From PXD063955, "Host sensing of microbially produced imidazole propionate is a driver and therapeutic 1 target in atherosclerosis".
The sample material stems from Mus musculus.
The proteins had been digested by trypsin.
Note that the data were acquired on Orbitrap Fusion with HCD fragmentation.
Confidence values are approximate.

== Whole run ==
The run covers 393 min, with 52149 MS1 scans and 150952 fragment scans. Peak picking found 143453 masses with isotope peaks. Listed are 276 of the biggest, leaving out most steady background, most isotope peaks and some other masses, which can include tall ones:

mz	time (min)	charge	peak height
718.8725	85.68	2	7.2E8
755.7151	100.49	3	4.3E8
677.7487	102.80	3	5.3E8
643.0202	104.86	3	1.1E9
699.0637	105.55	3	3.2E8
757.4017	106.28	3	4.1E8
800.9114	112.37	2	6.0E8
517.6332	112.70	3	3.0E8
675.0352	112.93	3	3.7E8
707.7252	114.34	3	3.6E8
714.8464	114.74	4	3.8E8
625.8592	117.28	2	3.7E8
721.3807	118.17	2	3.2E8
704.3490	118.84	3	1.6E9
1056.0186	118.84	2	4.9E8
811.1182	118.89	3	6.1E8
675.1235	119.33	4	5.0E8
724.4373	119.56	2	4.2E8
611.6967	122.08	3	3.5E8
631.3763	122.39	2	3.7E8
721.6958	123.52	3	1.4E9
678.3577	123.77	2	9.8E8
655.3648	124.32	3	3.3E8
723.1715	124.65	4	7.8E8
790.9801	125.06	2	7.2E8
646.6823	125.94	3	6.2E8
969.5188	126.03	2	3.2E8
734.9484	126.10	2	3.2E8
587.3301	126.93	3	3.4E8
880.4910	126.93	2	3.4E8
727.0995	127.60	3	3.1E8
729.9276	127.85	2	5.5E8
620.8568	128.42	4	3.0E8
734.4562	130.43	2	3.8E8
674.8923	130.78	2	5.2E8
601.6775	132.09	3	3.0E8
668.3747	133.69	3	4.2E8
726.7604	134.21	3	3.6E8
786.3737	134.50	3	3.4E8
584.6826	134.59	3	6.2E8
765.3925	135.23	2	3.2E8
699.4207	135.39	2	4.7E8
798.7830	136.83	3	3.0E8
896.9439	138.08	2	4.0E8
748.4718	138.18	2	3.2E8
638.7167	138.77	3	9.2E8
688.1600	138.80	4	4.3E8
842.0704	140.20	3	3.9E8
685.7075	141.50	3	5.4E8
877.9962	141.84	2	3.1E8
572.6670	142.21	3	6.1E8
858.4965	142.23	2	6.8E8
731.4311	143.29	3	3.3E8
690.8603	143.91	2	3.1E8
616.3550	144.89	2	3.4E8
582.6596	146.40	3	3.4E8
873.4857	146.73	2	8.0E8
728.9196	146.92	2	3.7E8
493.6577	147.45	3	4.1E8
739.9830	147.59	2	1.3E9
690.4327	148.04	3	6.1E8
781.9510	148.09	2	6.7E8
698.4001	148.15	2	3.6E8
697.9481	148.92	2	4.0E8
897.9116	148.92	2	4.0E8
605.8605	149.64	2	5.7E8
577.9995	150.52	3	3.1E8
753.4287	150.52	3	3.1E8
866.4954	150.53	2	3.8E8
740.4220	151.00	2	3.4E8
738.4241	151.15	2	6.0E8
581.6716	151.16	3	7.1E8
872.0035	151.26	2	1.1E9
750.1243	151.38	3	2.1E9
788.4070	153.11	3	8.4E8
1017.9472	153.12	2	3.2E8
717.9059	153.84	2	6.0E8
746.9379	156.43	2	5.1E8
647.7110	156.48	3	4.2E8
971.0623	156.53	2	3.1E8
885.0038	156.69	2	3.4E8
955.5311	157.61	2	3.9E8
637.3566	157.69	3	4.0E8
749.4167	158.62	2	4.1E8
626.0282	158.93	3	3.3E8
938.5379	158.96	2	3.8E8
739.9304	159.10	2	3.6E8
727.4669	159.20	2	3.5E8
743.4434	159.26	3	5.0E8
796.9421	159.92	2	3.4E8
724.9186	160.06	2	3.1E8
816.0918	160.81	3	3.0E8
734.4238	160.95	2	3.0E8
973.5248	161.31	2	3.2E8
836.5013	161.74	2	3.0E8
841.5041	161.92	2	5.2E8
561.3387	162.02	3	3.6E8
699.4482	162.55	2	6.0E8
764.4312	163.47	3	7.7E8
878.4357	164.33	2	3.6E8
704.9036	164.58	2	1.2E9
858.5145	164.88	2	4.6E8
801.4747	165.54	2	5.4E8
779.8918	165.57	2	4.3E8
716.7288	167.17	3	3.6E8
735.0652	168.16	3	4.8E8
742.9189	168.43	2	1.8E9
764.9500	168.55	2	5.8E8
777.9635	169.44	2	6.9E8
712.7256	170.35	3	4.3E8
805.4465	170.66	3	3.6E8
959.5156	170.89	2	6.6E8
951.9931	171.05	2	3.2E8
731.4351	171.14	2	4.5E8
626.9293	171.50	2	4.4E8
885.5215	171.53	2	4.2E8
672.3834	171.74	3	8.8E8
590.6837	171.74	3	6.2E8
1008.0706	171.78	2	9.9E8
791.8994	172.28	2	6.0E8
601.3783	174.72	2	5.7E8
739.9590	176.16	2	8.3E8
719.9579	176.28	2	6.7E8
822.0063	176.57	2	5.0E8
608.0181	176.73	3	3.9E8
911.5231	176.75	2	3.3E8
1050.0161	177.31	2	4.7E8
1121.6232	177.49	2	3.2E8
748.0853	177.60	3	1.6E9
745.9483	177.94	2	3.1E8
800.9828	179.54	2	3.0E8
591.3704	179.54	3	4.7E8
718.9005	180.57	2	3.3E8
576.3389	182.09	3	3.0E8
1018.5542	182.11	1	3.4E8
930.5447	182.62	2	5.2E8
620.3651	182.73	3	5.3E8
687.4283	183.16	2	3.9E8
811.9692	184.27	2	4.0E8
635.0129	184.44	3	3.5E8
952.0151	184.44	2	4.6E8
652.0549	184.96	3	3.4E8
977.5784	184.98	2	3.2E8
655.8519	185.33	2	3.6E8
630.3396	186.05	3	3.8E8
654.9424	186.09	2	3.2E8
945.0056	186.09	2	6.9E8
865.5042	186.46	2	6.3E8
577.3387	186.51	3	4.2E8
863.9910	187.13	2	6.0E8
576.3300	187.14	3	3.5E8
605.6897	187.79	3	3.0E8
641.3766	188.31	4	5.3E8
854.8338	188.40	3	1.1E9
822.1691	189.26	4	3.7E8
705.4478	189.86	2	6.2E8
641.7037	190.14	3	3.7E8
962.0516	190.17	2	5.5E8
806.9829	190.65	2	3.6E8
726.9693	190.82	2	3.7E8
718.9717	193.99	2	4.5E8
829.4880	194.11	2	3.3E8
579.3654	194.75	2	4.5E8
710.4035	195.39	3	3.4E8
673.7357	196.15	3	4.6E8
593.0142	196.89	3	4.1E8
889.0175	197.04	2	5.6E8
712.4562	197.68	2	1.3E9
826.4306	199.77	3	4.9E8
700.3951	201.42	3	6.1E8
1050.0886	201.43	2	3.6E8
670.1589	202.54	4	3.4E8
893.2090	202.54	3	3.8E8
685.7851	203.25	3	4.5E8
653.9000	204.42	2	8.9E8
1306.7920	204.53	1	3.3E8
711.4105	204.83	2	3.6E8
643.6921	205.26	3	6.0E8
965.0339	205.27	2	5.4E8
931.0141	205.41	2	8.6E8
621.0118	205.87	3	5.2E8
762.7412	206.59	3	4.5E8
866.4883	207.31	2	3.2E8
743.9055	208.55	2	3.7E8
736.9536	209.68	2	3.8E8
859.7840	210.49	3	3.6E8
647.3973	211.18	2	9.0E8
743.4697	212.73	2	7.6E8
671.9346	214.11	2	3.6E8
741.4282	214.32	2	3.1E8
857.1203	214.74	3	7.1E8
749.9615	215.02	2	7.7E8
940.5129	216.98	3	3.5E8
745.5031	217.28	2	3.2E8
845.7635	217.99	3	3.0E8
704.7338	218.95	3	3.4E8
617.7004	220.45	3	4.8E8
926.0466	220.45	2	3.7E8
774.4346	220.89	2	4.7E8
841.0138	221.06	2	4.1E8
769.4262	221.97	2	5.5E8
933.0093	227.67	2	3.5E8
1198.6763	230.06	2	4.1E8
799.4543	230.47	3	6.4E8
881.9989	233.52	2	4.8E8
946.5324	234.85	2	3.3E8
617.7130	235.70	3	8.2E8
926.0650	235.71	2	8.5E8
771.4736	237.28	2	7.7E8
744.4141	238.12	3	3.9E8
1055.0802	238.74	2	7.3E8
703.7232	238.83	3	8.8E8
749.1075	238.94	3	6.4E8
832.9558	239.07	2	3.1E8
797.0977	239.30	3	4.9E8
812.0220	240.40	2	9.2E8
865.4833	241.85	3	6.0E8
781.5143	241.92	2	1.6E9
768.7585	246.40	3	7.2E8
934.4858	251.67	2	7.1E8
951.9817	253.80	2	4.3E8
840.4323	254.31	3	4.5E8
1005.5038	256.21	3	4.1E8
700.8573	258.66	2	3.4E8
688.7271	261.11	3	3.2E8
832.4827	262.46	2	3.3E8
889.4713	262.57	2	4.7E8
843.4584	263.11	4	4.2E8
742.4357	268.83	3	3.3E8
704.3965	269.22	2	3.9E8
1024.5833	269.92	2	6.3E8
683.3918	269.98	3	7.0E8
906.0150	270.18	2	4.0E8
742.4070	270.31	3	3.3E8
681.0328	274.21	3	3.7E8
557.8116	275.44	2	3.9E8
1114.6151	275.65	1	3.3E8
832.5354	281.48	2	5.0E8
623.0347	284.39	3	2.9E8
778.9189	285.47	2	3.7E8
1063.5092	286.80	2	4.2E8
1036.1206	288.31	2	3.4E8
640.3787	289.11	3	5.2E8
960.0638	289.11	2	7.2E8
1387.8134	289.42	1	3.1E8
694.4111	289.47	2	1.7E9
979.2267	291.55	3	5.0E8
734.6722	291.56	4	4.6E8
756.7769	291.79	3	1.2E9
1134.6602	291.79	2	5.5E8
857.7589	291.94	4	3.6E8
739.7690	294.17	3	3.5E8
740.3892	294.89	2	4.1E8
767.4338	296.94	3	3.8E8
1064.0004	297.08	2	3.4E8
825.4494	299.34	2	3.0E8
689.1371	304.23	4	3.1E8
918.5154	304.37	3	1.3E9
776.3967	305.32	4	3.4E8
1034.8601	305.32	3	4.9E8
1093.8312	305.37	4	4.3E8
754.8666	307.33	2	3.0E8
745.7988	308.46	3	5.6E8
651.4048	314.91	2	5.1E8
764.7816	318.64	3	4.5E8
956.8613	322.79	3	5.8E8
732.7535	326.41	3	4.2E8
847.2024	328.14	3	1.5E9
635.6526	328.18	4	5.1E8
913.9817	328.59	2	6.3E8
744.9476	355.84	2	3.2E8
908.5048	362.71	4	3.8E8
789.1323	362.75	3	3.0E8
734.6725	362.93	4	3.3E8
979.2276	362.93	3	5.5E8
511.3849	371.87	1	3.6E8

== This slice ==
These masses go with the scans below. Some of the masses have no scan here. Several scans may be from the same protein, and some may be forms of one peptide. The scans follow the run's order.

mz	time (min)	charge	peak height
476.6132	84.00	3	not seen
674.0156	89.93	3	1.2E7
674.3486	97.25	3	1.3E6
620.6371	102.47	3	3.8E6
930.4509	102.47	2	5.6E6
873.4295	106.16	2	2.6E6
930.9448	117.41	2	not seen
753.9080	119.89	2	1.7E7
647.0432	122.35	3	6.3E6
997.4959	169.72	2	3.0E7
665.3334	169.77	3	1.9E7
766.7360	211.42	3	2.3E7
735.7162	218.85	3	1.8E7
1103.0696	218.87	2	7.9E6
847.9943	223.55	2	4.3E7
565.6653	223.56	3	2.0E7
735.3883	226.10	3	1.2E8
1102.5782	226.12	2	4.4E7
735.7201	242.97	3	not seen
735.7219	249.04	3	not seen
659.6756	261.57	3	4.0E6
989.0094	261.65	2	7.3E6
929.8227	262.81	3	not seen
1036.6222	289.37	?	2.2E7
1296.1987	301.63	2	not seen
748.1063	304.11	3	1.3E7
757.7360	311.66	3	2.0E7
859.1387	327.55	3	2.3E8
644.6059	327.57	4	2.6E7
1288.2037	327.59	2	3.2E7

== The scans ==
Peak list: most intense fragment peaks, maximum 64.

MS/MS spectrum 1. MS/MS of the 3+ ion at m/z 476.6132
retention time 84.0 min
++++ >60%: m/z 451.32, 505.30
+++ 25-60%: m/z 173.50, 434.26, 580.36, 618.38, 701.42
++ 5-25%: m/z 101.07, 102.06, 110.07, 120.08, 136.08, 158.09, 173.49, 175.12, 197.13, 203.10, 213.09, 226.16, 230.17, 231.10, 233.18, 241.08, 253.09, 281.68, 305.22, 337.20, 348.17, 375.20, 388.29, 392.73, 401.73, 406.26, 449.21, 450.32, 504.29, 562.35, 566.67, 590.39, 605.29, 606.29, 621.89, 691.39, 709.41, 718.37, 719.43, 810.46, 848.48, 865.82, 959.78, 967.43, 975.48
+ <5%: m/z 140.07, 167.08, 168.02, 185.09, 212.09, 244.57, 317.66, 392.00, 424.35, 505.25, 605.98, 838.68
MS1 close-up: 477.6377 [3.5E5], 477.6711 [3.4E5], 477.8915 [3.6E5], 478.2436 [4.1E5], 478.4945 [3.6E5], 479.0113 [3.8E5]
Assignments: 451.32 y(1)+ +K[+304.2071], 226.16 y(1)++, 580.36 y(2)+ +E, 709.41 y(3)+ +E, 810.46 y(4)+ +T, 434.26 b(1)+ +[+304.2071]-E, 505.30 b(2)+ +A, 618.38 b(3)+ +L, 719.43 b(4)+ +T, 848.48 b(5)+ +E, 562.35 y(2)-H2O+, 281.68 y(2)-H2O++, 691.39 y(3)-H2O+, 701.42 b(4)-H2O+, 406.26 a(1)+, 590.39 a(3)+, 203.10 internal TE-CO, 213.09 internal TE-H2O, 231.10 internal TE, 102.06 imm(E), 305.22 whole tag
Candidate: [+304.2071]-EALTEEK[+304.2071]
Confidence in the match: 99%
Not ruled out: none
Source protein: Ubiquitin-like modifier-activating enzyme 1 (Uba1, Q02053)

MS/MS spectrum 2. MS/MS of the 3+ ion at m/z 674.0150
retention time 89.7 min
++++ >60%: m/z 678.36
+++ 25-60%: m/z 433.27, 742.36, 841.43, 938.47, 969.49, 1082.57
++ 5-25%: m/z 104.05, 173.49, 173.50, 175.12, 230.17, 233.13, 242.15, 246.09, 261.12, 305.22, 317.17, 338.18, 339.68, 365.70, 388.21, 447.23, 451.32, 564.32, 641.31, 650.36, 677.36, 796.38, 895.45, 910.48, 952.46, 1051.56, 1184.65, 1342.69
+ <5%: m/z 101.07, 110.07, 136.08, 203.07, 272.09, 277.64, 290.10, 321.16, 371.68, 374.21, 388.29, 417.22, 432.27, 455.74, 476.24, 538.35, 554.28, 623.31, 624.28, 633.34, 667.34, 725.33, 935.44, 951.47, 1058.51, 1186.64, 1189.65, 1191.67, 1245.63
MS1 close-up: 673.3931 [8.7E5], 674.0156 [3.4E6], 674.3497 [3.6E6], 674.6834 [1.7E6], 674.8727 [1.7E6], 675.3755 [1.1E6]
Assignments: 175.12 y(1)+ +R, 417.22 y(3)+ +QN, 554.28 y(4)+ +H, 277.64 y(4)++, 641.31 y(5)+ +S, 321.16 y(5)++, 742.36 y(6)+ +T, 371.68 y(6)++, 841.43 y(7)+ +V, 969.49 y(8)+ +Q, 1082.57 y(9)+ +I, 1245.63 y(10)+ +Y, 1342.69 y(11)+ +P, 433.27 b(1)+ +[+304.2071]-Q, 564.32 b(2)+ +M, 678.36 b(3)+ +N, 938.47 b(5)+ +PY, 1051.56 b(6)+ +I, 624.28 y(5)-NH3+, 725.33 y(6)-NH3+, 951.47 y(8)-H2O+, 952.46 y(8)-NH3+, 476.24 y(8)-H2O++, 650.36 a(3)+, 910.48 a(5)+, 233.13 internal PY-CO, 242.15 internal IQ, 246.09 internal MN, 261.12 internal PY, 374.21 internal PYI, 101.07 imm(Q), 104.05 imm(M), 110.07 imm(H), 136.08 imm(Y), 305.22 whole tag
Candidate: [+304.2071]-QMNPYIQVTSHQNR
Confidence in the match: 99%
Not ruled out: none
Source protein: Ubiquitin-like modifier-activating enzyme 1 (Uba1, Q02053)

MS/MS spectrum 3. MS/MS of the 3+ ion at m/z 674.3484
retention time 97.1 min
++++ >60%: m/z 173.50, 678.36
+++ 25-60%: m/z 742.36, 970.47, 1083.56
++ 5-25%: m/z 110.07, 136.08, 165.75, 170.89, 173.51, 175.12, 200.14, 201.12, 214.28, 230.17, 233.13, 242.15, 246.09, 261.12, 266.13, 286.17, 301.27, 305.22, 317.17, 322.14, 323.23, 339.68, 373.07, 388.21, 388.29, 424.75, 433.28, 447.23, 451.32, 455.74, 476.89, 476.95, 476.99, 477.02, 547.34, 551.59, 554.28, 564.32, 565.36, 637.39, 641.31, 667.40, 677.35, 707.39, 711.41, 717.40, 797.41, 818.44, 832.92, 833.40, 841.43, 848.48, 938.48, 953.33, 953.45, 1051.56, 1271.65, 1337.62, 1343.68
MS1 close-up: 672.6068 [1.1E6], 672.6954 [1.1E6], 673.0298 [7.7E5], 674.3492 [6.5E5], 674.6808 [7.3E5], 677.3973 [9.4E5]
Relative to scan 2, this peptide measures about 1.00 Da heavier. Shared peaks include that scan's b(3)+, b(5)+, b(6)+, y(1)+, y(4)+, y(5)+, y(6)+ and y(7)+. Shifted by that mass: scan 2's y(8)+ to 970.47, y(9)+ to 1083.56, y(11)+ to 1343.68.
Assignments: 175.12 y(1)+ +R, 554.28 y(4)+ +HQN, 641.31 y(5)+ +S, 742.36 y(6)+ +T, 841.43 y(7)+ +V, 970.47 y(8)+ +Q[+0.9840], 1083.56 y(9)+ +I, 1343.68 y(11)+ +PY, 433.28 b(1)+ +[+304.2071]-Q, 564.32 b(2)+ +M, 678.36 b(3)+ +N, 938.48 b(5)+ +PY, 1051.56 b(6)+ +I, 953.45 y(8)-NH3+, 201.12 internal VT, 233.13 internal PY-CO, 246.09 internal MN, 261.12 internal PY, 266.13 internal HQ, 110.07 imm(H), 136.08 imm(Y), 305.22 whole tag
Candidate: [+304.2071]-QMNPYIQ[+0.9840]VTSHQNR
Confidence in the match: 99%
Not ruled out: none
Source protein: Ubiquitin-like modifier-activating enzyme 1 (Uba1, Q02053)

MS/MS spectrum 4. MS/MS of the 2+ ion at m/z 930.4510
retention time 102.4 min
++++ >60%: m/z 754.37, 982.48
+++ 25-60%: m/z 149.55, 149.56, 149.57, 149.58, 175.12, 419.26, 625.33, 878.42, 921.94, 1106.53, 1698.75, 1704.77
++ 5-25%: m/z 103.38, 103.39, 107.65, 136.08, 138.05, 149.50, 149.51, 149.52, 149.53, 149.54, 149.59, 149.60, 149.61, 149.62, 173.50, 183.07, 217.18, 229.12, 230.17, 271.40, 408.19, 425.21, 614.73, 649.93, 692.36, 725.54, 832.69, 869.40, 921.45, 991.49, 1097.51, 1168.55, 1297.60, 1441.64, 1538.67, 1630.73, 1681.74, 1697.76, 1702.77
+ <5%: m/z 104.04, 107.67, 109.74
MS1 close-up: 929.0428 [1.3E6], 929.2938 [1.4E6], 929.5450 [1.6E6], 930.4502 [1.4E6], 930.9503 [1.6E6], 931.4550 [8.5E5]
Assignments: 175.12 y(1)+ +R, 425.21 y(3)+ +YS, 625.33 y(5)+ +SL, 754.37 y(6)+ +E, 869.40 y(7)+ +D, 982.48 y(8)+ +I, 1097.51 y(9)+ +D, 1168.55 y(10)+ +A, 1297.60 y(11)+ +E, 1441.64 y(13)+ +GS, 419.26 b(1)+ +[+304.2071]-N, 692.36 b(4)+ +GSE, 878.42 b(6)+ +AD, 991.49 b(7)+ +I, 1106.53 b(8)+ +D, 408.19 y(3)-NH3+, 921.45 parent-H2O++, 921.94 parent-NH3++, 229.12 internal DI, 136.08 imm(Y)
Candidate: [+304.2071]-NGSEADIDESLYSR
Confidence in the match: 99%
Not ruled out: none
Source protein: Ubiquitin-like modifier-activating enzyme 1 (Uba1, Q02053)

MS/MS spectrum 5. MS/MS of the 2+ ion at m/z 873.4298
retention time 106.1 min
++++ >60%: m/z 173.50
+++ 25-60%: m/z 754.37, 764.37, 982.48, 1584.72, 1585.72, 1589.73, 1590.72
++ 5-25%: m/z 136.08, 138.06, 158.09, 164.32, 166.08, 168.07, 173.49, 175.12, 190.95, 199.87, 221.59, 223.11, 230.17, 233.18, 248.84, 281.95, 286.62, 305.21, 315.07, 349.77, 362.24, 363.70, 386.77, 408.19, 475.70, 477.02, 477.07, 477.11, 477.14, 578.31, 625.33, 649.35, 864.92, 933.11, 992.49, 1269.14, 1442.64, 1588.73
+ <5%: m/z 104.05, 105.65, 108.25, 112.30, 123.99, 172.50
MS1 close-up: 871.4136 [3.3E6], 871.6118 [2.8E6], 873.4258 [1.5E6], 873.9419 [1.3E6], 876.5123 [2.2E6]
Against scan 4, this peptide measures about 114.04 Da lighter. Recurring here: scan 4's y(1)+, y(5)+, y(6)+ and y(8)+. Moved by the same mass: scan 4's b(4)+ to 578.31 (b(3)+ here), b(6)+ to 764.37 (b(5)+ here), b(8)+ to 992.49 (b(7)+ here).
Assignments: 175.12 y(1)+ +R, 625.33 y(5)+, 754.37 y(6)+ +E, 982.48 y(8)+ +ID, 362.24 b(1)+ +[+304.2071]-G, 578.31 b(3)+ +SE, 649.35 b(4)+ +A, 764.37 b(5)+ +D, 992.49 b(7)+ +ID, 158.09 y(1)-NH3+, 408.19 y(3)-NH3+, 864.92 parent-NH3++, 136.08 imm(Y), 305.21 whole tag
Candidate: [+304.2071]-GSEADIDESLYSR
Confidence in the match: 99%
Not ruled out: none
Source protein: Ubiquitin-like modifier-activating enzyme 1 (Uba1, Q02053)

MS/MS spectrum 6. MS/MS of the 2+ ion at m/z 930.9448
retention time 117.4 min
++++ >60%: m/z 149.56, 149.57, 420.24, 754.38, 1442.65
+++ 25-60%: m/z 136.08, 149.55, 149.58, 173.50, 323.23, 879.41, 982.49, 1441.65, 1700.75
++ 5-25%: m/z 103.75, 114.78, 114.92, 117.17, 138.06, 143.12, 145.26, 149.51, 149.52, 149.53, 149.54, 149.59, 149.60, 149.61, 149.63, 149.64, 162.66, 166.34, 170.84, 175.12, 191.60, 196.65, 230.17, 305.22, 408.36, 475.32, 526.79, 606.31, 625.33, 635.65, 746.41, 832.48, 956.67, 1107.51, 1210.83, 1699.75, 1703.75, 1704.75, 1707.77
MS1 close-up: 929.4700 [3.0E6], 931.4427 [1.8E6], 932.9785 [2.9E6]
Against scan 4, this peptide measures about 0.99 Da heavier. The peaks in common include scan 4's y(1)+, y(5)+, y(6)+, y(8)+ and y(13)+. Shifted by that mass: that scan's b(1)+ to 420.24, b(6)+ to 879.41, b(8)+ to 1107.51.
Assignments: 175.12 y(1)+ +R, 625.33 y(5)+, 754.38 y(6)+ +E, 982.49 y(8)+ +ID, 1441.65 y(13)+, 420.24 b(1)+ +[+304.2071]-N[+0.9840], 879.41 b(6)+, 1107.51 b(8)+ +ID, 136.08 imm(Y), 305.22 whole tag
Candidate: [+304.2071]-N[+0.9840]GSEADIDESLYSR
Confidence in the match: 70%
Not ruled out: something unlisted (30%)
Source protein: Ubiquitin-like modifier-activating enzyme 1 (Uba1, Q02053), if the peptide is right

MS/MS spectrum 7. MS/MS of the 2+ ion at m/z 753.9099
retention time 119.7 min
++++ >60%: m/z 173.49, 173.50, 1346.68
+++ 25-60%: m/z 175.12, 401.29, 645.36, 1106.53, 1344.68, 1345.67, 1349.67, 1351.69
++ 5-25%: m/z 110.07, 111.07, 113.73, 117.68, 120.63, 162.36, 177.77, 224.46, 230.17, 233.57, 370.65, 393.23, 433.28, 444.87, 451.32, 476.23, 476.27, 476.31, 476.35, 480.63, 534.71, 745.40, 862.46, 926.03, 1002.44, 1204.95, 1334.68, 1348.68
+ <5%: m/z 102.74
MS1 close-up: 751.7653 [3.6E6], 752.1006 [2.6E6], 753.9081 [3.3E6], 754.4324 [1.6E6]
Assignments: 175.12 y(1)+ +R, 401.29 y(3)+ +LI, 645.36 y(5)+ +ED, 433.28 b(1)+ +[+304.2071]-Q, 862.46 b(5)+, 1106.53 b(7)+ +ED, 745.40 parent-NH3++
Candidate: [+304.2071]-QNSLDEDLIR
Confidence in the match: 90%
Not ruled out: none
Source protein: Ubiquitin-like modifier-activating enzyme 1 (Uba1, Q02053)

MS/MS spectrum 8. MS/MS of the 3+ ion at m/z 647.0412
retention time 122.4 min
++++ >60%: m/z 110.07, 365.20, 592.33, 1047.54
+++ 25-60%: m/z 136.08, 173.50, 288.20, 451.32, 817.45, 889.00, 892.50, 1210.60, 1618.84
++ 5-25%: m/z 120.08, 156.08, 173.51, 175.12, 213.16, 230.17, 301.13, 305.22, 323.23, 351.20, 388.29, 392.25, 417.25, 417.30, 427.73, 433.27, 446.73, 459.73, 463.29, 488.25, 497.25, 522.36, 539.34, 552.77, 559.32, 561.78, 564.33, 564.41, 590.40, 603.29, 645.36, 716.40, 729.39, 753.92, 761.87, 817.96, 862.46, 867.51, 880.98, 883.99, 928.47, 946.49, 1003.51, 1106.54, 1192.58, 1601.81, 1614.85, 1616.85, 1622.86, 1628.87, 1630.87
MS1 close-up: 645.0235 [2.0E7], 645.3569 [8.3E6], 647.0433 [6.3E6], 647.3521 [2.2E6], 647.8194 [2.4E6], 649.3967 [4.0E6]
Against scan 7, this peptide measures about 432.30 Da heavier. The peaks in common include that scan's b(1)+, b(5)+ and b(7)+.
Assignments: 451.32 y(1)+ +K[+304.2071], 417.30 y(4)++ +LIR, 539.34 y(6)++ +ED, 433.27 b(1)+ +[+304.2071]-Q, 862.46 b(5)+, 1106.54 b(7)+ +ED, 590.40 y(2)-NH3+, 305.22 whole tag
Candidate: [+304.2071]-QNSLDEDLIRK[+304.2071]
Confidence in the match: 90%
Not ruled out: none
Source protein: Ubiquitin-like modifier-activating enzyme 1 (Uba1, Q02053)

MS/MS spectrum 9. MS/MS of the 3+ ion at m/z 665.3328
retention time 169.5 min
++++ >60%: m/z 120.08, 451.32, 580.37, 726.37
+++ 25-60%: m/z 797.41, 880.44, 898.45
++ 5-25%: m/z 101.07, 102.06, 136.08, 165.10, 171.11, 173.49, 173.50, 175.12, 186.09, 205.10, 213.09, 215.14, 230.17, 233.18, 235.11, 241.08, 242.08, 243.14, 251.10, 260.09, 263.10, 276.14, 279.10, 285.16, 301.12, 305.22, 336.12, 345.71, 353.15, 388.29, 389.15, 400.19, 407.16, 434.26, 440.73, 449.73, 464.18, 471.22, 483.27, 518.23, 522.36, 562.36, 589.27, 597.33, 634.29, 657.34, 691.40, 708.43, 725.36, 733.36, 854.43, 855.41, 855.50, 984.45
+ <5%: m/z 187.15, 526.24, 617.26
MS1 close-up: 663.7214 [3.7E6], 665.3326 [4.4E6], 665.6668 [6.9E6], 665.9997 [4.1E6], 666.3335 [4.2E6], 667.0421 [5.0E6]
Assignments: 451.32 y(1)+ +K[+304.2071], 580.37 y(2)+ +E, 708.43 y(3)+ +Q, 855.50 y(4)+ +F, 279.10 b(2)+ +YD, 336.12 b(3)+ +G, 464.18 b(4)+ +Q, 634.29 b(6)+ +VA, 733.36 b(7)+ +V, 562.36 y(2)-H2O+, 691.40 y(3)-NH3+, 345.71 y(3)-H2O++, 617.26 b(6)-NH3+, 251.10 a(2)+, 171.11 internal VA, 186.09 internal GQ, 205.10 internal FG, 235.11 internal DF-CO, 242.08 internal GSD-H2O, 260.09 internal GSD, 263.10 internal DF, 276.14 internal FQ, 285.16 internal GQV, 301.12 internal DGQ, 400.19 internal DGQV, 407.16 internal FGSD, 101.07 imm(Q), 102.06 imm(E), 120.08 imm(F), 136.08 imm(Y), 305.22 whole tag
Candidate: YDGQVAVFGSDFQEK[+304.2071]
Confidence in the match: 99%
Not ruled out: none
Source protein: Ubiquitin-like modifier-activating enzyme 1 (Uba1, Q02053)

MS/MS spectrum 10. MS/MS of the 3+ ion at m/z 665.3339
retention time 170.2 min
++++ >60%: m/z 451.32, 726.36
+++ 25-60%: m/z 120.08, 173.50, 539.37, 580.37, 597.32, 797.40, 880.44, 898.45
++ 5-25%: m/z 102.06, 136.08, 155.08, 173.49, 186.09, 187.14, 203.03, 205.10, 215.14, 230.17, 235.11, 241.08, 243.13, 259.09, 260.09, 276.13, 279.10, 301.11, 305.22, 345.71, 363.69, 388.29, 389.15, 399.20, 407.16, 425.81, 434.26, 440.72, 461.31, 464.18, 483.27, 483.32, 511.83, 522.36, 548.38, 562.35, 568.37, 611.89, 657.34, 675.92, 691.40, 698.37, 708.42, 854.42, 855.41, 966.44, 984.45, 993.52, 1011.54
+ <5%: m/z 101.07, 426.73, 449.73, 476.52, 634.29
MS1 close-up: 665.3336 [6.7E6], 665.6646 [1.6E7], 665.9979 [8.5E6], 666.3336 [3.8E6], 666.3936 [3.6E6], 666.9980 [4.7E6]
The same precursor as scan 9. Shared peaks include scan 9's b(2)+, b(4)+, b(6)+, y(1)+, y(2)+ and y(3)+.
Assignments: 451.32 y(1)+ +K[+304.2071], 580.37 y(2)+ +E, 708.42 y(3)+ +Q, 279.10 b(2)+ +YD, 464.18 b(4)+ +GQ, 634.29 b(6)+ +VA, 562.35 y(2)-H2O+, 691.40 y(3)-NH3+, 345.71 y(3)-H2O++, 260.09 internal GSD, 301.11 internal DGQ, 407.16 internal FGSD, 101.07 imm(Q), 102.06 imm(E), 120.08 imm(F), 136.08 imm(Y), 305.22 whole tag
Candidate: YDGQVAVFGSDFQEK[+304.2071]
Confidence in the match: 90%
Not ruled out: none
Source protein: Ubiquitin-like modifier-activating enzyme 1 (Uba1, Q02053)

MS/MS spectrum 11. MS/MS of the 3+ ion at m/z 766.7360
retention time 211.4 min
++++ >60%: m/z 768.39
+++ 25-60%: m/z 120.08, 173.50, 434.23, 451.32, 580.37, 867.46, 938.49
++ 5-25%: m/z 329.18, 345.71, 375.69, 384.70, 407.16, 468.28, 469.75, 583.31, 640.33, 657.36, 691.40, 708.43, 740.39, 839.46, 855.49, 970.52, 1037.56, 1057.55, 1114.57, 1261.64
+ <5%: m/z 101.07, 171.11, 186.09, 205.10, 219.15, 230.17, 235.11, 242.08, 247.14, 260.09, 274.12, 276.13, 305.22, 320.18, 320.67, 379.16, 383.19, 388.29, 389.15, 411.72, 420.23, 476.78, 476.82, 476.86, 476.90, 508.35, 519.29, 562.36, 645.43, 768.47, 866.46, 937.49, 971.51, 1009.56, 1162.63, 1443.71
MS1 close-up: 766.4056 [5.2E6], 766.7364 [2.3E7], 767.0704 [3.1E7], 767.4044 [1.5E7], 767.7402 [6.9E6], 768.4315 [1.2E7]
Relative to scan 10, this peptide measures about 304.21 Da heavier. The peaks in common include that scan's y(1)+, y(2)+ and y(3)+. Shifted by that mass: that scan's b(2)+ to 583.31, b(4)+ to 768.39, b(6)+ to 938.49.
Assignments: 451.32 y(1)+ +K[+304.2071], 580.37 y(2)+ +E, 708.43 y(3)+ +Q, 855.49 y(4)+ +F, 970.52 y(5)+ +D, 1057.55 y(6)+ +S, 1114.57 y(7)+ +G, 1261.64 y(8)+ +F, 468.28 b(1)+ +[+304.2071]-Y, 583.31 b(2)+ +D, 640.33 b(3)+ +G, 768.39 b(4)+ +Q, 867.46 b(5)+ +V, 938.49 b(6)+ +A, 1037.56 b(7)+ +V, 1443.71 b(11)+, 562.36 y(2)-H2O+, 691.40 y(3)-NH3+, 345.71 y(3)-H2O++, 740.39 a(4)+, 839.46 a(5)+, 1009.56 a(7)+, 171.11 internal VA, 186.09 internal GQ, 205.10 internal FG, 219.15 internal VF-CO, 242.08 internal GSD-H2O, 247.14 internal VF, 260.09 internal GSD, 276.13 internal FQ, 407.16 internal FGSD, 101.07 imm(Q), 120.08 imm(F), 305.22 whole tag
Candidate: [+304.2071]-YDGQVAVFGSDFQEK[+304.2071]
Confidence in the match: 99%
Not ruled out: none
Source protein: Ubiquitin-like modifier-activating enzyme 1 (Uba1, Q02053)

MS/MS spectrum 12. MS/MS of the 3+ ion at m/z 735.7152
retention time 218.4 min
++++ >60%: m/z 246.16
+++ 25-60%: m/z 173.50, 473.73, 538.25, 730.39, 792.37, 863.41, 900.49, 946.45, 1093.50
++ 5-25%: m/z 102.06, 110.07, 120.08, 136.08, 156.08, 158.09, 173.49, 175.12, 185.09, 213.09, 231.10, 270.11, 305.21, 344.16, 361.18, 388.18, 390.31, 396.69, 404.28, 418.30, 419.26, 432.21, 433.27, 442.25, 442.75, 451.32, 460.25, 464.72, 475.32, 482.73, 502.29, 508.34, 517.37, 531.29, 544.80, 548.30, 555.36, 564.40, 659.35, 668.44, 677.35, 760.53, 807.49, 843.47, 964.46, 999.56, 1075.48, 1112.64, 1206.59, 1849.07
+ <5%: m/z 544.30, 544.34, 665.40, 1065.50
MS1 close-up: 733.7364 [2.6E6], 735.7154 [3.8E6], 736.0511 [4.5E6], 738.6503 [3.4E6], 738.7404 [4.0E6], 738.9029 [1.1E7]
Assignments: 175.12 y(1)+ +R, 246.16 y(2)+ +A, 361.18 y(3)+ +N[+0.9840], 460.25 y(4)+ +V, 531.29 y(5)+ +A, 659.35 y(6)+ +Q, 730.39 y(7)+ +A, 843.47 y(8)+ +L, 900.49 y(9)+ +G, 999.56 y(10)+ +V, 1112.64 y(11)+ +L, 419.26 b(1)+ +[+304.2071]-N, 548.30 b(2)+ +E, 677.35 b(3)+ +E, 792.37 b(4)+ +D, 863.41 b(5)+ +A, 964.46 b(6)+ +T, 1093.50 b(7)+ +E, 1206.59 b(8)+ +L, 158.09 y(1)-NH3+, 344.16 y(3)-NH3+, 946.45 b(6)-H2O+, 1075.48 b(7)-H2O+, 213.09 internal TE-H2O, 231.10 internal TE, 102.06 imm(E), 305.21 whole tag
Candidate: [+304.2071]-NEEDATELVGLAQAVN[+0.9840]AR
Confidence in the match: 99%
Not ruled out: none
Source protein: Ubiquitin-like modifier-activating enzyme 1 (Uba1, Q02053)

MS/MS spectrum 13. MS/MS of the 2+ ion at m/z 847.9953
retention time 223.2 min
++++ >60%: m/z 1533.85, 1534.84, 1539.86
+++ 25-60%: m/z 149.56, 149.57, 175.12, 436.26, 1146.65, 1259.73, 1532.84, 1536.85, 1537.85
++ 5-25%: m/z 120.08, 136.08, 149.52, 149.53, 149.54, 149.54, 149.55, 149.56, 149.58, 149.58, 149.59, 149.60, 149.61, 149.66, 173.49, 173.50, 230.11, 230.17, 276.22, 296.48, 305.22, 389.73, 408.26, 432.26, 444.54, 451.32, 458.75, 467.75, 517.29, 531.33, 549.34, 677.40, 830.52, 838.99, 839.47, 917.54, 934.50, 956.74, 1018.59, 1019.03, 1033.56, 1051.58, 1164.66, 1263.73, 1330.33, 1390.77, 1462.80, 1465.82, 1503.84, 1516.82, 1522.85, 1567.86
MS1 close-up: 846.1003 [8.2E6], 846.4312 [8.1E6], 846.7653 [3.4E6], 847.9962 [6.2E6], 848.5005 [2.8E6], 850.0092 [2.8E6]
Assignments: 175.12 y(1)+ +R, 432.26 y(4)+ +SGL, 531.33 y(5)+ +V, 830.52 y(8)+ +SVL, 917.54 y(9)+ +S, 1018.59 y(10)+ +T, 1146.65 y(11)+ +Q, 1259.73 y(12)+ +L, 436.26 b(1)+ +[+304.2071]-M, 549.34 b(2)+ +L, 677.40 b(3)+ +Q, 1051.58 b(7)+, 1164.66 b(8)+ +L, 1263.73 b(9)+ +V, 934.50 b(6)-H2O+, 1033.56 b(7)-H2O+, 1503.84 b(12)-NH3+, 408.26 a(1)+, 838.99 parent-H2O++, 839.47 parent-NH3++, 305.22 whole tag
Candidate: [+304.2071]-MLQTSSVLVSGLR
Confidence in the match: 99%
Not ruled out: none
Source protein: Ubiquitin-like modifier-activating enzyme 1 (Uba1, Q02053)

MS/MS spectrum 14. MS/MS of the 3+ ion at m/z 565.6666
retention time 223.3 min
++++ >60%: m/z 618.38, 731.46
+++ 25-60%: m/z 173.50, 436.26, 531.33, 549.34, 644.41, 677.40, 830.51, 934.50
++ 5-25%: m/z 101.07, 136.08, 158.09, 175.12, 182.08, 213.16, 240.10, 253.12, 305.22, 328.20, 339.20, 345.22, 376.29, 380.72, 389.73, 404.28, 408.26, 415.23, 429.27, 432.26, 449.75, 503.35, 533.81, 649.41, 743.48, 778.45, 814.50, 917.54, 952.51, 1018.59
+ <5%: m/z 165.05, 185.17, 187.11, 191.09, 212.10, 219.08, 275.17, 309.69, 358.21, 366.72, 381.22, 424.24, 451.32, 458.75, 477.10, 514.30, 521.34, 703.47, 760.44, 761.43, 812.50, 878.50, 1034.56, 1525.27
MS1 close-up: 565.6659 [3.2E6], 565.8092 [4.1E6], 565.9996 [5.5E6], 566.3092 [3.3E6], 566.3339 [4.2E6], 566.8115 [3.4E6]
Same neutral mass as scan 13, in a different charge state and at about the same time. Shared peaks include scan 13's b(2)+, b(3)+, y(1)+, y(4)+, y(5)+, y(8)+, y(9)+ and y(10)+.
Assignments: 175.12 y(1)+ +R, 345.22 y(3)+ +GL, 432.26 y(4)+ +S, 531.33 y(5)+ +V, 644.41 y(6)+ +L, 743.48 y(7)+ +V, 830.51 y(8)+ +S, 917.54 y(9)+ +S, 1018.59 y(10)+ +T, 436.26 b(1)+ +[+304.2071]-M, 549.34 b(2)+ +L, 677.40 b(3)+ +Q, 778.45 b(4)+ +T, 952.51 b(6)+ +SS, 158.09 y(1)-NH3+, 328.20 y(3)-NH3+, 415.23 y(4)-NH3+, 514.30 y(5)-NH3+, 812.50 y(8)-H2O+, 760.44 b(4)-H2O+, 761.43 b(4)-NH3+, 934.50 b(6)-H2O+, 408.26 a(1)+, 521.34 a(2)+, 649.41 a(3)+, 185.17 internal VL-CO, 187.11 internal SV, 213.16 internal VL, 101.07 imm(Q), 305.22 whole tag
Candidate: [+304.2071]-MLQTSSVLVSGLR
Confidence in the match: 99%
Not ruled out: none
Source protein: Ubiquitin-like modifier-activating enzyme 1 (Uba1, Q02053)

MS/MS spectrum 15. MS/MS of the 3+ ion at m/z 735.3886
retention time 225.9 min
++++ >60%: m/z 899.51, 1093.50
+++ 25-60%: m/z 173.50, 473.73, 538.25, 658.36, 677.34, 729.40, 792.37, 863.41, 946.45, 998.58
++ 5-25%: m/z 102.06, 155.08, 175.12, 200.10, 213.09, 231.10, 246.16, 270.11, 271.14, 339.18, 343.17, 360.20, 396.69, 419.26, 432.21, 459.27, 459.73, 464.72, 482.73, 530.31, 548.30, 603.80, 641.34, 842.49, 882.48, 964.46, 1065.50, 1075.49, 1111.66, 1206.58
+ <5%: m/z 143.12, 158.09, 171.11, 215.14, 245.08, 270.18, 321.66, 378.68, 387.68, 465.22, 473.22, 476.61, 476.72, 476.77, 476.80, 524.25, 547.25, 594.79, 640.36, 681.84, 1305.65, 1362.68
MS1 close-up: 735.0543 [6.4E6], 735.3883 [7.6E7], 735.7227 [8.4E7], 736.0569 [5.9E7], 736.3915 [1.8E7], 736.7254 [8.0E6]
Relative to scan 12, the neutral mass is about 0.98 Da lighter. Shared peaks include that scan's b(3)+, b(4)+, b(5)+, b(6)+, b(7)+, b(8)+, y(1)+ and y(2)+. Shifted by that mass: scan 12's y(3)+ to 360.20, y(4)+ to 459.27, y(5)+ to 530.31, y(6)+ to 658.36, y(7)+ to 729.40.
Assignments: 175.12 y(1)+ +R, 246.16 y(2)+ +A, 360.20 y(3)+ +N, 459.27 y(4)+ +V, 530.31 y(5)+ +A, 658.36 y(6)+ +Q, 729.40 y(7)+ +A, 842.49 y(8)+ +L, 899.51 y(9)+ +G, 998.58 y(10)+ +V, 1111.66 y(11)+ +L, 419.26 b(1)+ +[+304.2071]-N, 548.30 b(2)+ +E, 677.34 b(3)+ +E, 792.37 b(4)+ +D, 863.41 b(5)+ +A, 964.46 b(6)+ +T, 1093.50 b(7)+ +E, 1206.58 b(8)+ +L, 1305.65 b(9)+ +V, 1362.68 b(10)+ +G, 158.09 y(1)-NH3+, 343.17 y(3)-NH3+, 641.34 y(6)-NH3+, 882.48 y(9)-NH3+, 946.45 b(6)-H2O+, 1075.49 b(7)-H2O+, 1065.50 a(7)+, 143.12 internal GL-CO, 171.11 internal GL, 200.10 internal AQ, 213.09 internal TE-H2O, 231.10 internal TE, 245.08 internal ED, 270.18 internal LVG, 271.14 internal AQA, 102.06 imm(E)
Candidate: [+304.2071]-NEEDATELVGLAQAVNAR
Confidence in the match: 99%
Not ruled out: none
Source protein: Ubiquitin-like modifier-activating enzyme 1 (Uba1, Q02053)

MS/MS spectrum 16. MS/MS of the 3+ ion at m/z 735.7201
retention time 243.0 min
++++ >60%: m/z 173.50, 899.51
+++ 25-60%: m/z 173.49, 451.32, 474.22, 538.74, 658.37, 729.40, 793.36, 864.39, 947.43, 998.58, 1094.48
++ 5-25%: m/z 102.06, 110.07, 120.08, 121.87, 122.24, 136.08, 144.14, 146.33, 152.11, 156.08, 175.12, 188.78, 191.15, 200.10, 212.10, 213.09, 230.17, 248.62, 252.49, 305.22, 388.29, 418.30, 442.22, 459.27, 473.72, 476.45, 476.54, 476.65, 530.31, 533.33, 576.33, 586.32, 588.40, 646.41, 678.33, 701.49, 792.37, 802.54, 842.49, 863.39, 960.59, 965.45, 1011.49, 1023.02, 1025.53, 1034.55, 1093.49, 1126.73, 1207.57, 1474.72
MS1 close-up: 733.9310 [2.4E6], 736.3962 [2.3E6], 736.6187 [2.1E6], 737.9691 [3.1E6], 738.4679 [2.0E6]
Relative to scan 15, this peptide measures about 0.99 Da heavier. Shared peaks include that scan's y(1)+, y(4)+, y(5)+, y(6)+, y(7)+, y(8)+, y(9)+ and y(10)+. Moved by the same mass: that scan's b(3)+ to 678.33, b(4)+ to 793.36, b(5)+ to 864.39, b(6)+ to 965.45, b(7)+ to 1094.48.
Assignments: 175.12 y(1)+ +R, 459.27 y(4)+ +VNA, 530.31 y(5)+ +A, 658.37 y(6)+ +Q, 729.40 y(7)+ +A, 842.49 y(8)+ +L, 899.51 y(9)+ +G, 998.58 y(10)+ +V, 678.33 b(3)+ +[+304.2071]-N[+0.9840]EE, 793.36 b(4)+ +D, 864.39 b(5)+ +A, 965.45 b(6)+ +T, 1094.48 b(7)+ +E, 1207.57 b(8)+ +L, 947.43 b(6)-H2O+, 102.06 imm(E), 305.22 whole tag
Candidate: [+304.2071]-N[+0.9840]EEDATELVGLAQAVNAR
Confidence in the match: 95%
Not ruled out: none
Source protein: Ubiquitin-like modifier-activating enzyme 1 (Uba1, Q02053)

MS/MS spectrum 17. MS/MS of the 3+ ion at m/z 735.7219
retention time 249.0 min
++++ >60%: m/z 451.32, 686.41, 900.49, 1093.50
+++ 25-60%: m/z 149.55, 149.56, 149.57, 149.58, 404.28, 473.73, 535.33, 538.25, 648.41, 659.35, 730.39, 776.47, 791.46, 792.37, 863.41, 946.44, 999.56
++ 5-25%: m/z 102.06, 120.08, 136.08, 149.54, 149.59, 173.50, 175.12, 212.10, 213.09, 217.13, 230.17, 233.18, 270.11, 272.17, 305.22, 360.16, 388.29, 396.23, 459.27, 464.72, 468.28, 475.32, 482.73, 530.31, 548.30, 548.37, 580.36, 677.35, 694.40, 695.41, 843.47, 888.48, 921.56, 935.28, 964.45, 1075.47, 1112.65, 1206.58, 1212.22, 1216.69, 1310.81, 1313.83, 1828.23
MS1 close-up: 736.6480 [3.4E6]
Same precursor as scan 16, but 6 min later. A modification may sit on another residue here, which would move the fragments between the two sites. Recurring here: that scan's y(1)+, y(4)+ and y(5)+.
Assignments: 175.12 y(1)+ +R, 459.27 y(4)+ +VNA, 530.31 y(5)+ +A, 659.35 y(6)+ +Q[+0.9840], 730.39 y(7)+ +A, 843.47 y(8)+ +L, 900.49 y(9)+ +G, 999.56 y(10)+ +V, 1112.65 y(11)+ +L, 548.30 b(2)+ +[+304.2071]-NE, 677.35 b(3)+ +E, 792.37 b(4)+ +D, 863.41 b(5)+ +A, 964.45 b(6)+ +T, 1093.50 b(7)+ +E, 1206.58 b(8)+ +L, 946.44 b(6)-H2O+, 102.06 imm(E), 305.22 whole tag
Candidate: [+304.2071]-NEEDATELVGLAQ[+0.9840]AVNAR
Confidence in the match: 90%
Not ruled out: none
Source protein: Ubiquitin-like modifier-activating enzyme 1 (Uba1, Q02053)

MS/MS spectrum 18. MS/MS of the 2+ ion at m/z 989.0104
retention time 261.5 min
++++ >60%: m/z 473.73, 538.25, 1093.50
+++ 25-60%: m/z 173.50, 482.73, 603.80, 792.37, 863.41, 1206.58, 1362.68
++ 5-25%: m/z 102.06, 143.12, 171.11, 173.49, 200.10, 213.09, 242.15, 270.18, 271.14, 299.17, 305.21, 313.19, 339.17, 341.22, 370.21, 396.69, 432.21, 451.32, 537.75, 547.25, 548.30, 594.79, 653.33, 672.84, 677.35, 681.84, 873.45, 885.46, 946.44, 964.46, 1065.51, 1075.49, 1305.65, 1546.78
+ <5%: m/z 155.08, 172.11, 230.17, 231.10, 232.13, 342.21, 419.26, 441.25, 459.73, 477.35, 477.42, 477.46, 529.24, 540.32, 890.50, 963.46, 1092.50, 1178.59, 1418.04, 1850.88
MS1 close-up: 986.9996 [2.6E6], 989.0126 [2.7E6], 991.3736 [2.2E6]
Compared with scan 15, this peptide measures about 227.14 Da lighter. The peaks in common include scan 15's b(3)+, b(4)+, b(5)+, b(6)+, b(7)+, b(8)+, b(9)+ and b(10)+. Shifted by that mass: that scan's y(4)+ to 232.13 (y(2)+ here).
Assignments: 232.13 y(2)+ +VN, 419.26 b(1)+ +[+304.2071]-N, 548.30 b(2)+ +E, 677.35 b(3)+ +E, 792.37 b(4)+ +D, 863.41 b(5)+ +A, 964.46 b(6)+ +T, 1093.50 b(7)+ +E, 1206.58 b(8)+ +L, 1305.65 b(9)+ +V, 1362.68 b(10)+ +G, 946.44 b(6)-H2O+, 1075.49 b(7)-H2O+, 1065.51 a(7)+, 1178.59 a(8)+, 242.15 internal GLA, 270.18 internal LVG, 271.14 internal AQA, 299.17 internal QAV, 313.19 internal LAQ, 341.22 internal VGLA, 370.21 internal GLAQ, 102.06 imm(E), 305.21 whole tag
Candidate: [+304.2071]-NEEDATELVGLAQAVN
Confidence in the match: 99%
Not ruled out: none
Source protein: Ubiquitin-like modifier-activating enzyme 1 (Uba1, Q02053)

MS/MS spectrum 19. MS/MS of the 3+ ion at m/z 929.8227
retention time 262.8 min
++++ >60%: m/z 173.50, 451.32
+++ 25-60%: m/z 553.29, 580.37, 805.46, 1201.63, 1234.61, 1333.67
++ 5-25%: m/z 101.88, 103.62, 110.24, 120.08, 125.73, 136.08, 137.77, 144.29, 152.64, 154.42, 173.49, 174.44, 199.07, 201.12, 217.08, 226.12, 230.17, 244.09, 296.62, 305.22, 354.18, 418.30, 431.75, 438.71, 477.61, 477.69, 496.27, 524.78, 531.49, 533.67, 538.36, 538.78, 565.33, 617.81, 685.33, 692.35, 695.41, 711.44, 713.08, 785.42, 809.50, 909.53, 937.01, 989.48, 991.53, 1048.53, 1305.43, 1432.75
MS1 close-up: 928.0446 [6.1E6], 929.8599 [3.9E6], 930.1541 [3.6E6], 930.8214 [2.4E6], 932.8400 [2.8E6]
Assignments: 451.32 y(1)+ +K[+304.2071], 580.37 y(2)+ +E, 909.53 y(5)+ +DTI, 418.30 b(1)+ +[+304.2071]-I, 805.46 b(5)+, 991.53 b(7)+ +GE, 1234.61 b(10)+ +GGE, 1333.67 b(11)+ +V, 1432.75 b(12)+ +V, 244.09 internal GEG, 305.22 whole tag
Candidate: [+304.2071]-IGLGC[+57.0215]GEGGEVVVTDMDTIEK[+304.2071]
Confidence in the match: 99%
Not ruled out: none
Source protein: Ubiquitin-like modifier-activating enzyme 1 (Uba1, Q02053)

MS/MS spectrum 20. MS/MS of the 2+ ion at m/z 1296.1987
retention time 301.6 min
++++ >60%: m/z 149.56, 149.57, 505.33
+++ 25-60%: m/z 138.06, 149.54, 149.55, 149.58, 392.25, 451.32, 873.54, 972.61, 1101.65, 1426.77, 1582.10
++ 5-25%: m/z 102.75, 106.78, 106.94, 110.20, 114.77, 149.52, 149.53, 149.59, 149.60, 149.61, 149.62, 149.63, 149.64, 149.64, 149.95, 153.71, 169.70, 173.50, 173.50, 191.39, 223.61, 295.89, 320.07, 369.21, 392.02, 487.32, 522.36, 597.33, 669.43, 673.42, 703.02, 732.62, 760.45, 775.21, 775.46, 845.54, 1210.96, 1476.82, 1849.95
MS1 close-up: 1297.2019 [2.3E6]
Assignments: 451.32 y(1)+ +K[+304.2071], 522.36 y(2)+ +A, 669.43 y(3)+ +F, 392.25 b(1)+ +[+304.2071]-S, 505.33 b(2)+ +L, 673.42 b(4)+ +PA, 760.45 b(5)+ +S, 873.54 b(6)+ +L, 972.61 b(7)+ +V, 1101.65 b(8)+ +E, 487.32 b(2)-H2O+, 369.21 internal LPAS, 597.33 internal PASLVE
Candidate: [+304.2071]-SLPASLVEPDFVM[+15.9949]TDFAK[+304.2071]
Confidence in the match: 99%
Not ruled out: none
Source protein: Ubiquitin-like modifier-activating enzyme 1 (Uba1, Q02053)

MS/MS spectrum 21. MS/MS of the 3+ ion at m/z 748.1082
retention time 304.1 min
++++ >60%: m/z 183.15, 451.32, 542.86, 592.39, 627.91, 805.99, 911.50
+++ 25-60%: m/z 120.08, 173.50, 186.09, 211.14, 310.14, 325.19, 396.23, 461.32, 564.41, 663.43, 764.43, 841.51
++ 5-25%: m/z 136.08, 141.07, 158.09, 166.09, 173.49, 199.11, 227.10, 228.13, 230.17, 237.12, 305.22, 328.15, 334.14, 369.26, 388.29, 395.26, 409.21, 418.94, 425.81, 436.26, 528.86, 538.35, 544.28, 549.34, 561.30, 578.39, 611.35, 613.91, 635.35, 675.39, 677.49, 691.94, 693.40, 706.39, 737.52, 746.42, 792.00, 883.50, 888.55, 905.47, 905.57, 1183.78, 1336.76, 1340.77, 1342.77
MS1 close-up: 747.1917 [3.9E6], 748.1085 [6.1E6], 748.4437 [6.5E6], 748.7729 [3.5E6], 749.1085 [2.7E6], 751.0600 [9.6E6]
Assignments: 166.09 y(1)+ +F, 237.12 y(2)+ +A, 561.30 y(5)+ +PIN, 737.52 b(1)+ +[+304.2071]-K[+304.2071], 369.26 b(1)++, 425.81 b(2)++ +L, 461.32 b(3)++ +A, 542.86 b(4)++ +Y, 1183.78 b(5)+ +V, 592.39 b(5)++, 627.91 b(6)++ +A, 663.43 b(7)++ +A, 691.94 b(8)++ +G, 805.99 b(10)++ +DL, 841.51 b(11)++ +A, 334.14 y(3)-NH3+, 544.28 y(5)-NH3+, 158.09 internal NA-CO, 183.15 internal PI-CO, 186.09 internal NA, 211.14 internal PI, 228.13 internal IN, 325.19 internal PIN, 395.26 internal LAPI, 396.23 internal APIN, 120.08 imm(F), 136.08 imm(Y), 305.22 whole tag
Candidate: [+304.2071]-K[+304.2071]LAYVAAGDLAPINAF
Confidence in the match: 99%
Not ruled out: none
Source protein: Ubiquitin-like modifier-activating enzyme 1 (Uba1, Q02053)

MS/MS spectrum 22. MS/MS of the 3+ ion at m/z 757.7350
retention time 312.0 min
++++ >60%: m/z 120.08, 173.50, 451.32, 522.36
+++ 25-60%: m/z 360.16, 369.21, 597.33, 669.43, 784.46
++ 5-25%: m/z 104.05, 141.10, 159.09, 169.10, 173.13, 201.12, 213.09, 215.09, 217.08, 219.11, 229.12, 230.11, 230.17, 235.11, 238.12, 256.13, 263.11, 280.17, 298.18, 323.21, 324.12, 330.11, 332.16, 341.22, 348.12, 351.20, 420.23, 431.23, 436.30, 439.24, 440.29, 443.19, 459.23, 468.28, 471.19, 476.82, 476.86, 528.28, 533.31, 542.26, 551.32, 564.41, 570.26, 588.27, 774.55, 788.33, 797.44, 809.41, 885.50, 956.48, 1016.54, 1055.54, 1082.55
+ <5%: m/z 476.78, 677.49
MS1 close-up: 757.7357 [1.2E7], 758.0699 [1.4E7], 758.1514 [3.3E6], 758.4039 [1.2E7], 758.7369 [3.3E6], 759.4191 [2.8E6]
Compared with scan 20, the neutral mass is about 320.20 Da lighter. Recurring here: scan 20's y(1)+, y(2)+ and y(3)+.
Assignments: 451.32 y(1)+ +K[+304.2071], 522.36 y(2)+ +A, 669.43 y(3)+ +F, 784.46 y(4)+ +D, 885.50 y(5)+ +T, 1016.54 y(6)+ +M, 201.12 b(2)+ +SL, 298.18 b(3)+ +P, 369.21 b(4)+ +A, 797.44 b(8)+, 280.17 b(3)-H2O+, 351.20 b(4)-H2O+, 551.32 b(6)-H2O+, 173.13 a(2)+, 341.22 a(4)+, 141.10 internal PA-CO, 169.10 internal PA, 213.09 internal PD, 217.08 internal TD, 219.11 internal FA, 229.12 internal VE, 235.11 internal DF-CO, 238.12 internal PAS-H2O, 256.13 internal PAS, 263.11 internal DF, 330.11 internal MTD-H2O, 348.12 internal MTD, 360.16 internal PDF, 459.23 internal PDFV, 468.28 internal PASLV, 597.33 internal PASLVE, 104.05 imm(M), 120.08 imm(F)
Candidate: SLPASLVEPDFVMTDFAK[+304.2071]
Confidence in the match: 99%
Not ruled out: none
Source protein: Ubiquitin-like modifier-activating enzyme 1 (Uba1, Q02053)

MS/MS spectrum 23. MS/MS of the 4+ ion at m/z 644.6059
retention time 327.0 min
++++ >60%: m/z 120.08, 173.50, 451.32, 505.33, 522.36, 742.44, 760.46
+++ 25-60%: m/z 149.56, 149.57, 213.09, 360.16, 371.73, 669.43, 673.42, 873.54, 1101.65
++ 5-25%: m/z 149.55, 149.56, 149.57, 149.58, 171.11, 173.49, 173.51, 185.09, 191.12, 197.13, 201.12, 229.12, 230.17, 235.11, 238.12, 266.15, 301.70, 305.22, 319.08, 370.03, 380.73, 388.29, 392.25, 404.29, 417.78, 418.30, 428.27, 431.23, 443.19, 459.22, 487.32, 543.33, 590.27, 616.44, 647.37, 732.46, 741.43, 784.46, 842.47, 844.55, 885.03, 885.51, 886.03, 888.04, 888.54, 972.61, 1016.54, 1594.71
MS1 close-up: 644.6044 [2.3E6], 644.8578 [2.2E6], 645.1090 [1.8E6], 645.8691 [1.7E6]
Against scan 22, the neutral mass is about 304.21 Da heavier. Recurring here: scan 22's y(1)+, y(2)+, y(3)+, y(4)+, y(5)+ and y(6)+. Shifted by that mass: scan 22's b(2)+ to 505.33, b(4)+ to 673.42, b(8)+ to 1101.65.
Assignments: 451.32 y(1)+ +K[+304.2071], 522.36 y(2)+ +A, 669.43 y(3)+ +F, 784.46 y(4)+ +D, 885.51 y(5)+ +T, 1016.54 y(6)+ +M, 392.25 b(1)+ +[+304.2071]-S, 505.33 b(2)+ +L, 673.42 b(4)+ +PA, 760.46 b(5)+ +S, 873.54 b(6)+ +L, 972.61 b(7)+ +V, 1101.65 b(8)+ +E, 487.32 b(2)-H2O+, 742.44 b(5)-H2O+, 732.46 a(5)+, 185.09 internal PD-CO, 201.12 internal SL, 213.09 internal PD, 229.12 internal VE, 360.16 internal PDF, 459.22 internal PDFV, 590.27 internal PDFVM, 120.08 imm(F), 305.22 whole tag
Candidate: [+304.2071]-SLPASLVEPDFVMTDFAK[+304.2071]
Confidence in the match: 99%
Not ruled out: none
Source protein: Ubiquitin-like modifier-activating enzyme 1 (Uba1, Q02053)

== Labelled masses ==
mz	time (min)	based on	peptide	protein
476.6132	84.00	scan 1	[+304.2071]-EALTEEK[+304.2071]	Uba1
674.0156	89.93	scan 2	[+304.2071]-QMNPYIQVTSHQNR	Uba1
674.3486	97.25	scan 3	[+304.2071]-QMNPYIQ[+0.9840]VTSHQNR	Uba1
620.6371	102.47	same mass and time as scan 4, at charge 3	[+304.2071]-NGSEADIDESLYSR	Uba1
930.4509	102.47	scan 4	[+304.2071]-NGSEADIDESLYSR	Uba1
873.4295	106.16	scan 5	[+304.2071]-GSEADIDESLYSR	Uba1
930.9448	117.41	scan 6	[+304.2071]-N[+0.9840]GSEADIDESLYSR (uncertain)	Uba1, if the peptide is right
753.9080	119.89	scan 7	[+304.2071]-QNSLDEDLIR	Uba1
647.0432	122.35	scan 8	[+304.2071]-QNSLDEDLIRK[+304.2071]	Uba1
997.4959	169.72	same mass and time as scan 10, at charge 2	YDGQVAVFGSDFQEK[+304.2071]	Uba1
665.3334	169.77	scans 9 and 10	YDGQVAVFGSDFQEK[+304.2071]	Uba1
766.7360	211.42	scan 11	[+304.2071]-YDGQVAVFGSDFQEK[+304.2071]	Uba1
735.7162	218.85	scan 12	[+304.2071]-NEEDATELVGLAQAVN[+0.9840]AR	Uba1
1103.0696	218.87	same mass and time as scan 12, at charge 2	[+304.2071]-NEEDATELVGLAQAVN[+0.9840]AR	Uba1
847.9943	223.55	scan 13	[+304.2071]-MLQTSSVLVSGLR	Uba1
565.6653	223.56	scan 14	[+304.2071]-MLQTSSVLVSGLR	Uba1
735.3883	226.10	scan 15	[+304.2071]-NEEDATELVGLAQAVNAR	Uba1
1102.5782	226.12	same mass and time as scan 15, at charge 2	[+304.2071]-NEEDATELVGLAQAVNAR	Uba1
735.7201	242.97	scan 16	[+304.2071]-N[+0.9840]EEDATELVGLAQAVNAR	Uba1
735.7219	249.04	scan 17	[+304.2071]-NEEDATELVGLAQ[+0.9840]AVNAR	Uba1
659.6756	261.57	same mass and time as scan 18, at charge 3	[+304.2071]-NEEDATELVGLAQAVN	Uba1
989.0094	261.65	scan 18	[+304.2071]-NEEDATELVGLAQAVN	Uba1
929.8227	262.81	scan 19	[+304.2071]-IGLGC[+57.0215]GEGGEVVVTDMDTIEK[+304.2071]	Uba1
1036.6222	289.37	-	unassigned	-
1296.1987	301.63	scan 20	[+304.2071]-SLPASLVEPDFVM[+15.9949]TDFAK[+304.2071]	Uba1
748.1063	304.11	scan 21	[+304.2071]-K[+304.2071]LAYVAAGDLAPINAF	Uba1
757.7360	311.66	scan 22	SLPASLVEPDFVMTDFAK[+304.2071]	Uba1
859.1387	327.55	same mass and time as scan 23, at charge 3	[+304.2071]-SLPASLVEPDFVMTDFAK[+304.2071]	Uba1
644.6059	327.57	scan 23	[+304.2071]-SLPASLVEPDFVMTDFAK[+304.2071]	Uba1
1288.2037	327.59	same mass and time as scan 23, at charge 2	[+304.2071]-SLPASLVEPDFVMTDFAK[+304.2071]	Uba1

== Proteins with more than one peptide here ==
- Scans 1, 2, 3, 4, 5, 7, 8, 9, 10, 11, 12, 13, 14, 15, 16, 17, 18, 19, 20, 21, 22 and 23: 13 peptides of Ubiquitin-like modifier-activating enzyme 1 (Uba1, Q02053). These scans cover residues 44-57, 69-81, 305-322, 351-368, 375-400, 437-443, 451-465, 490-510 and 538-551 of its 1058 residues. Scan 6 may belong here too.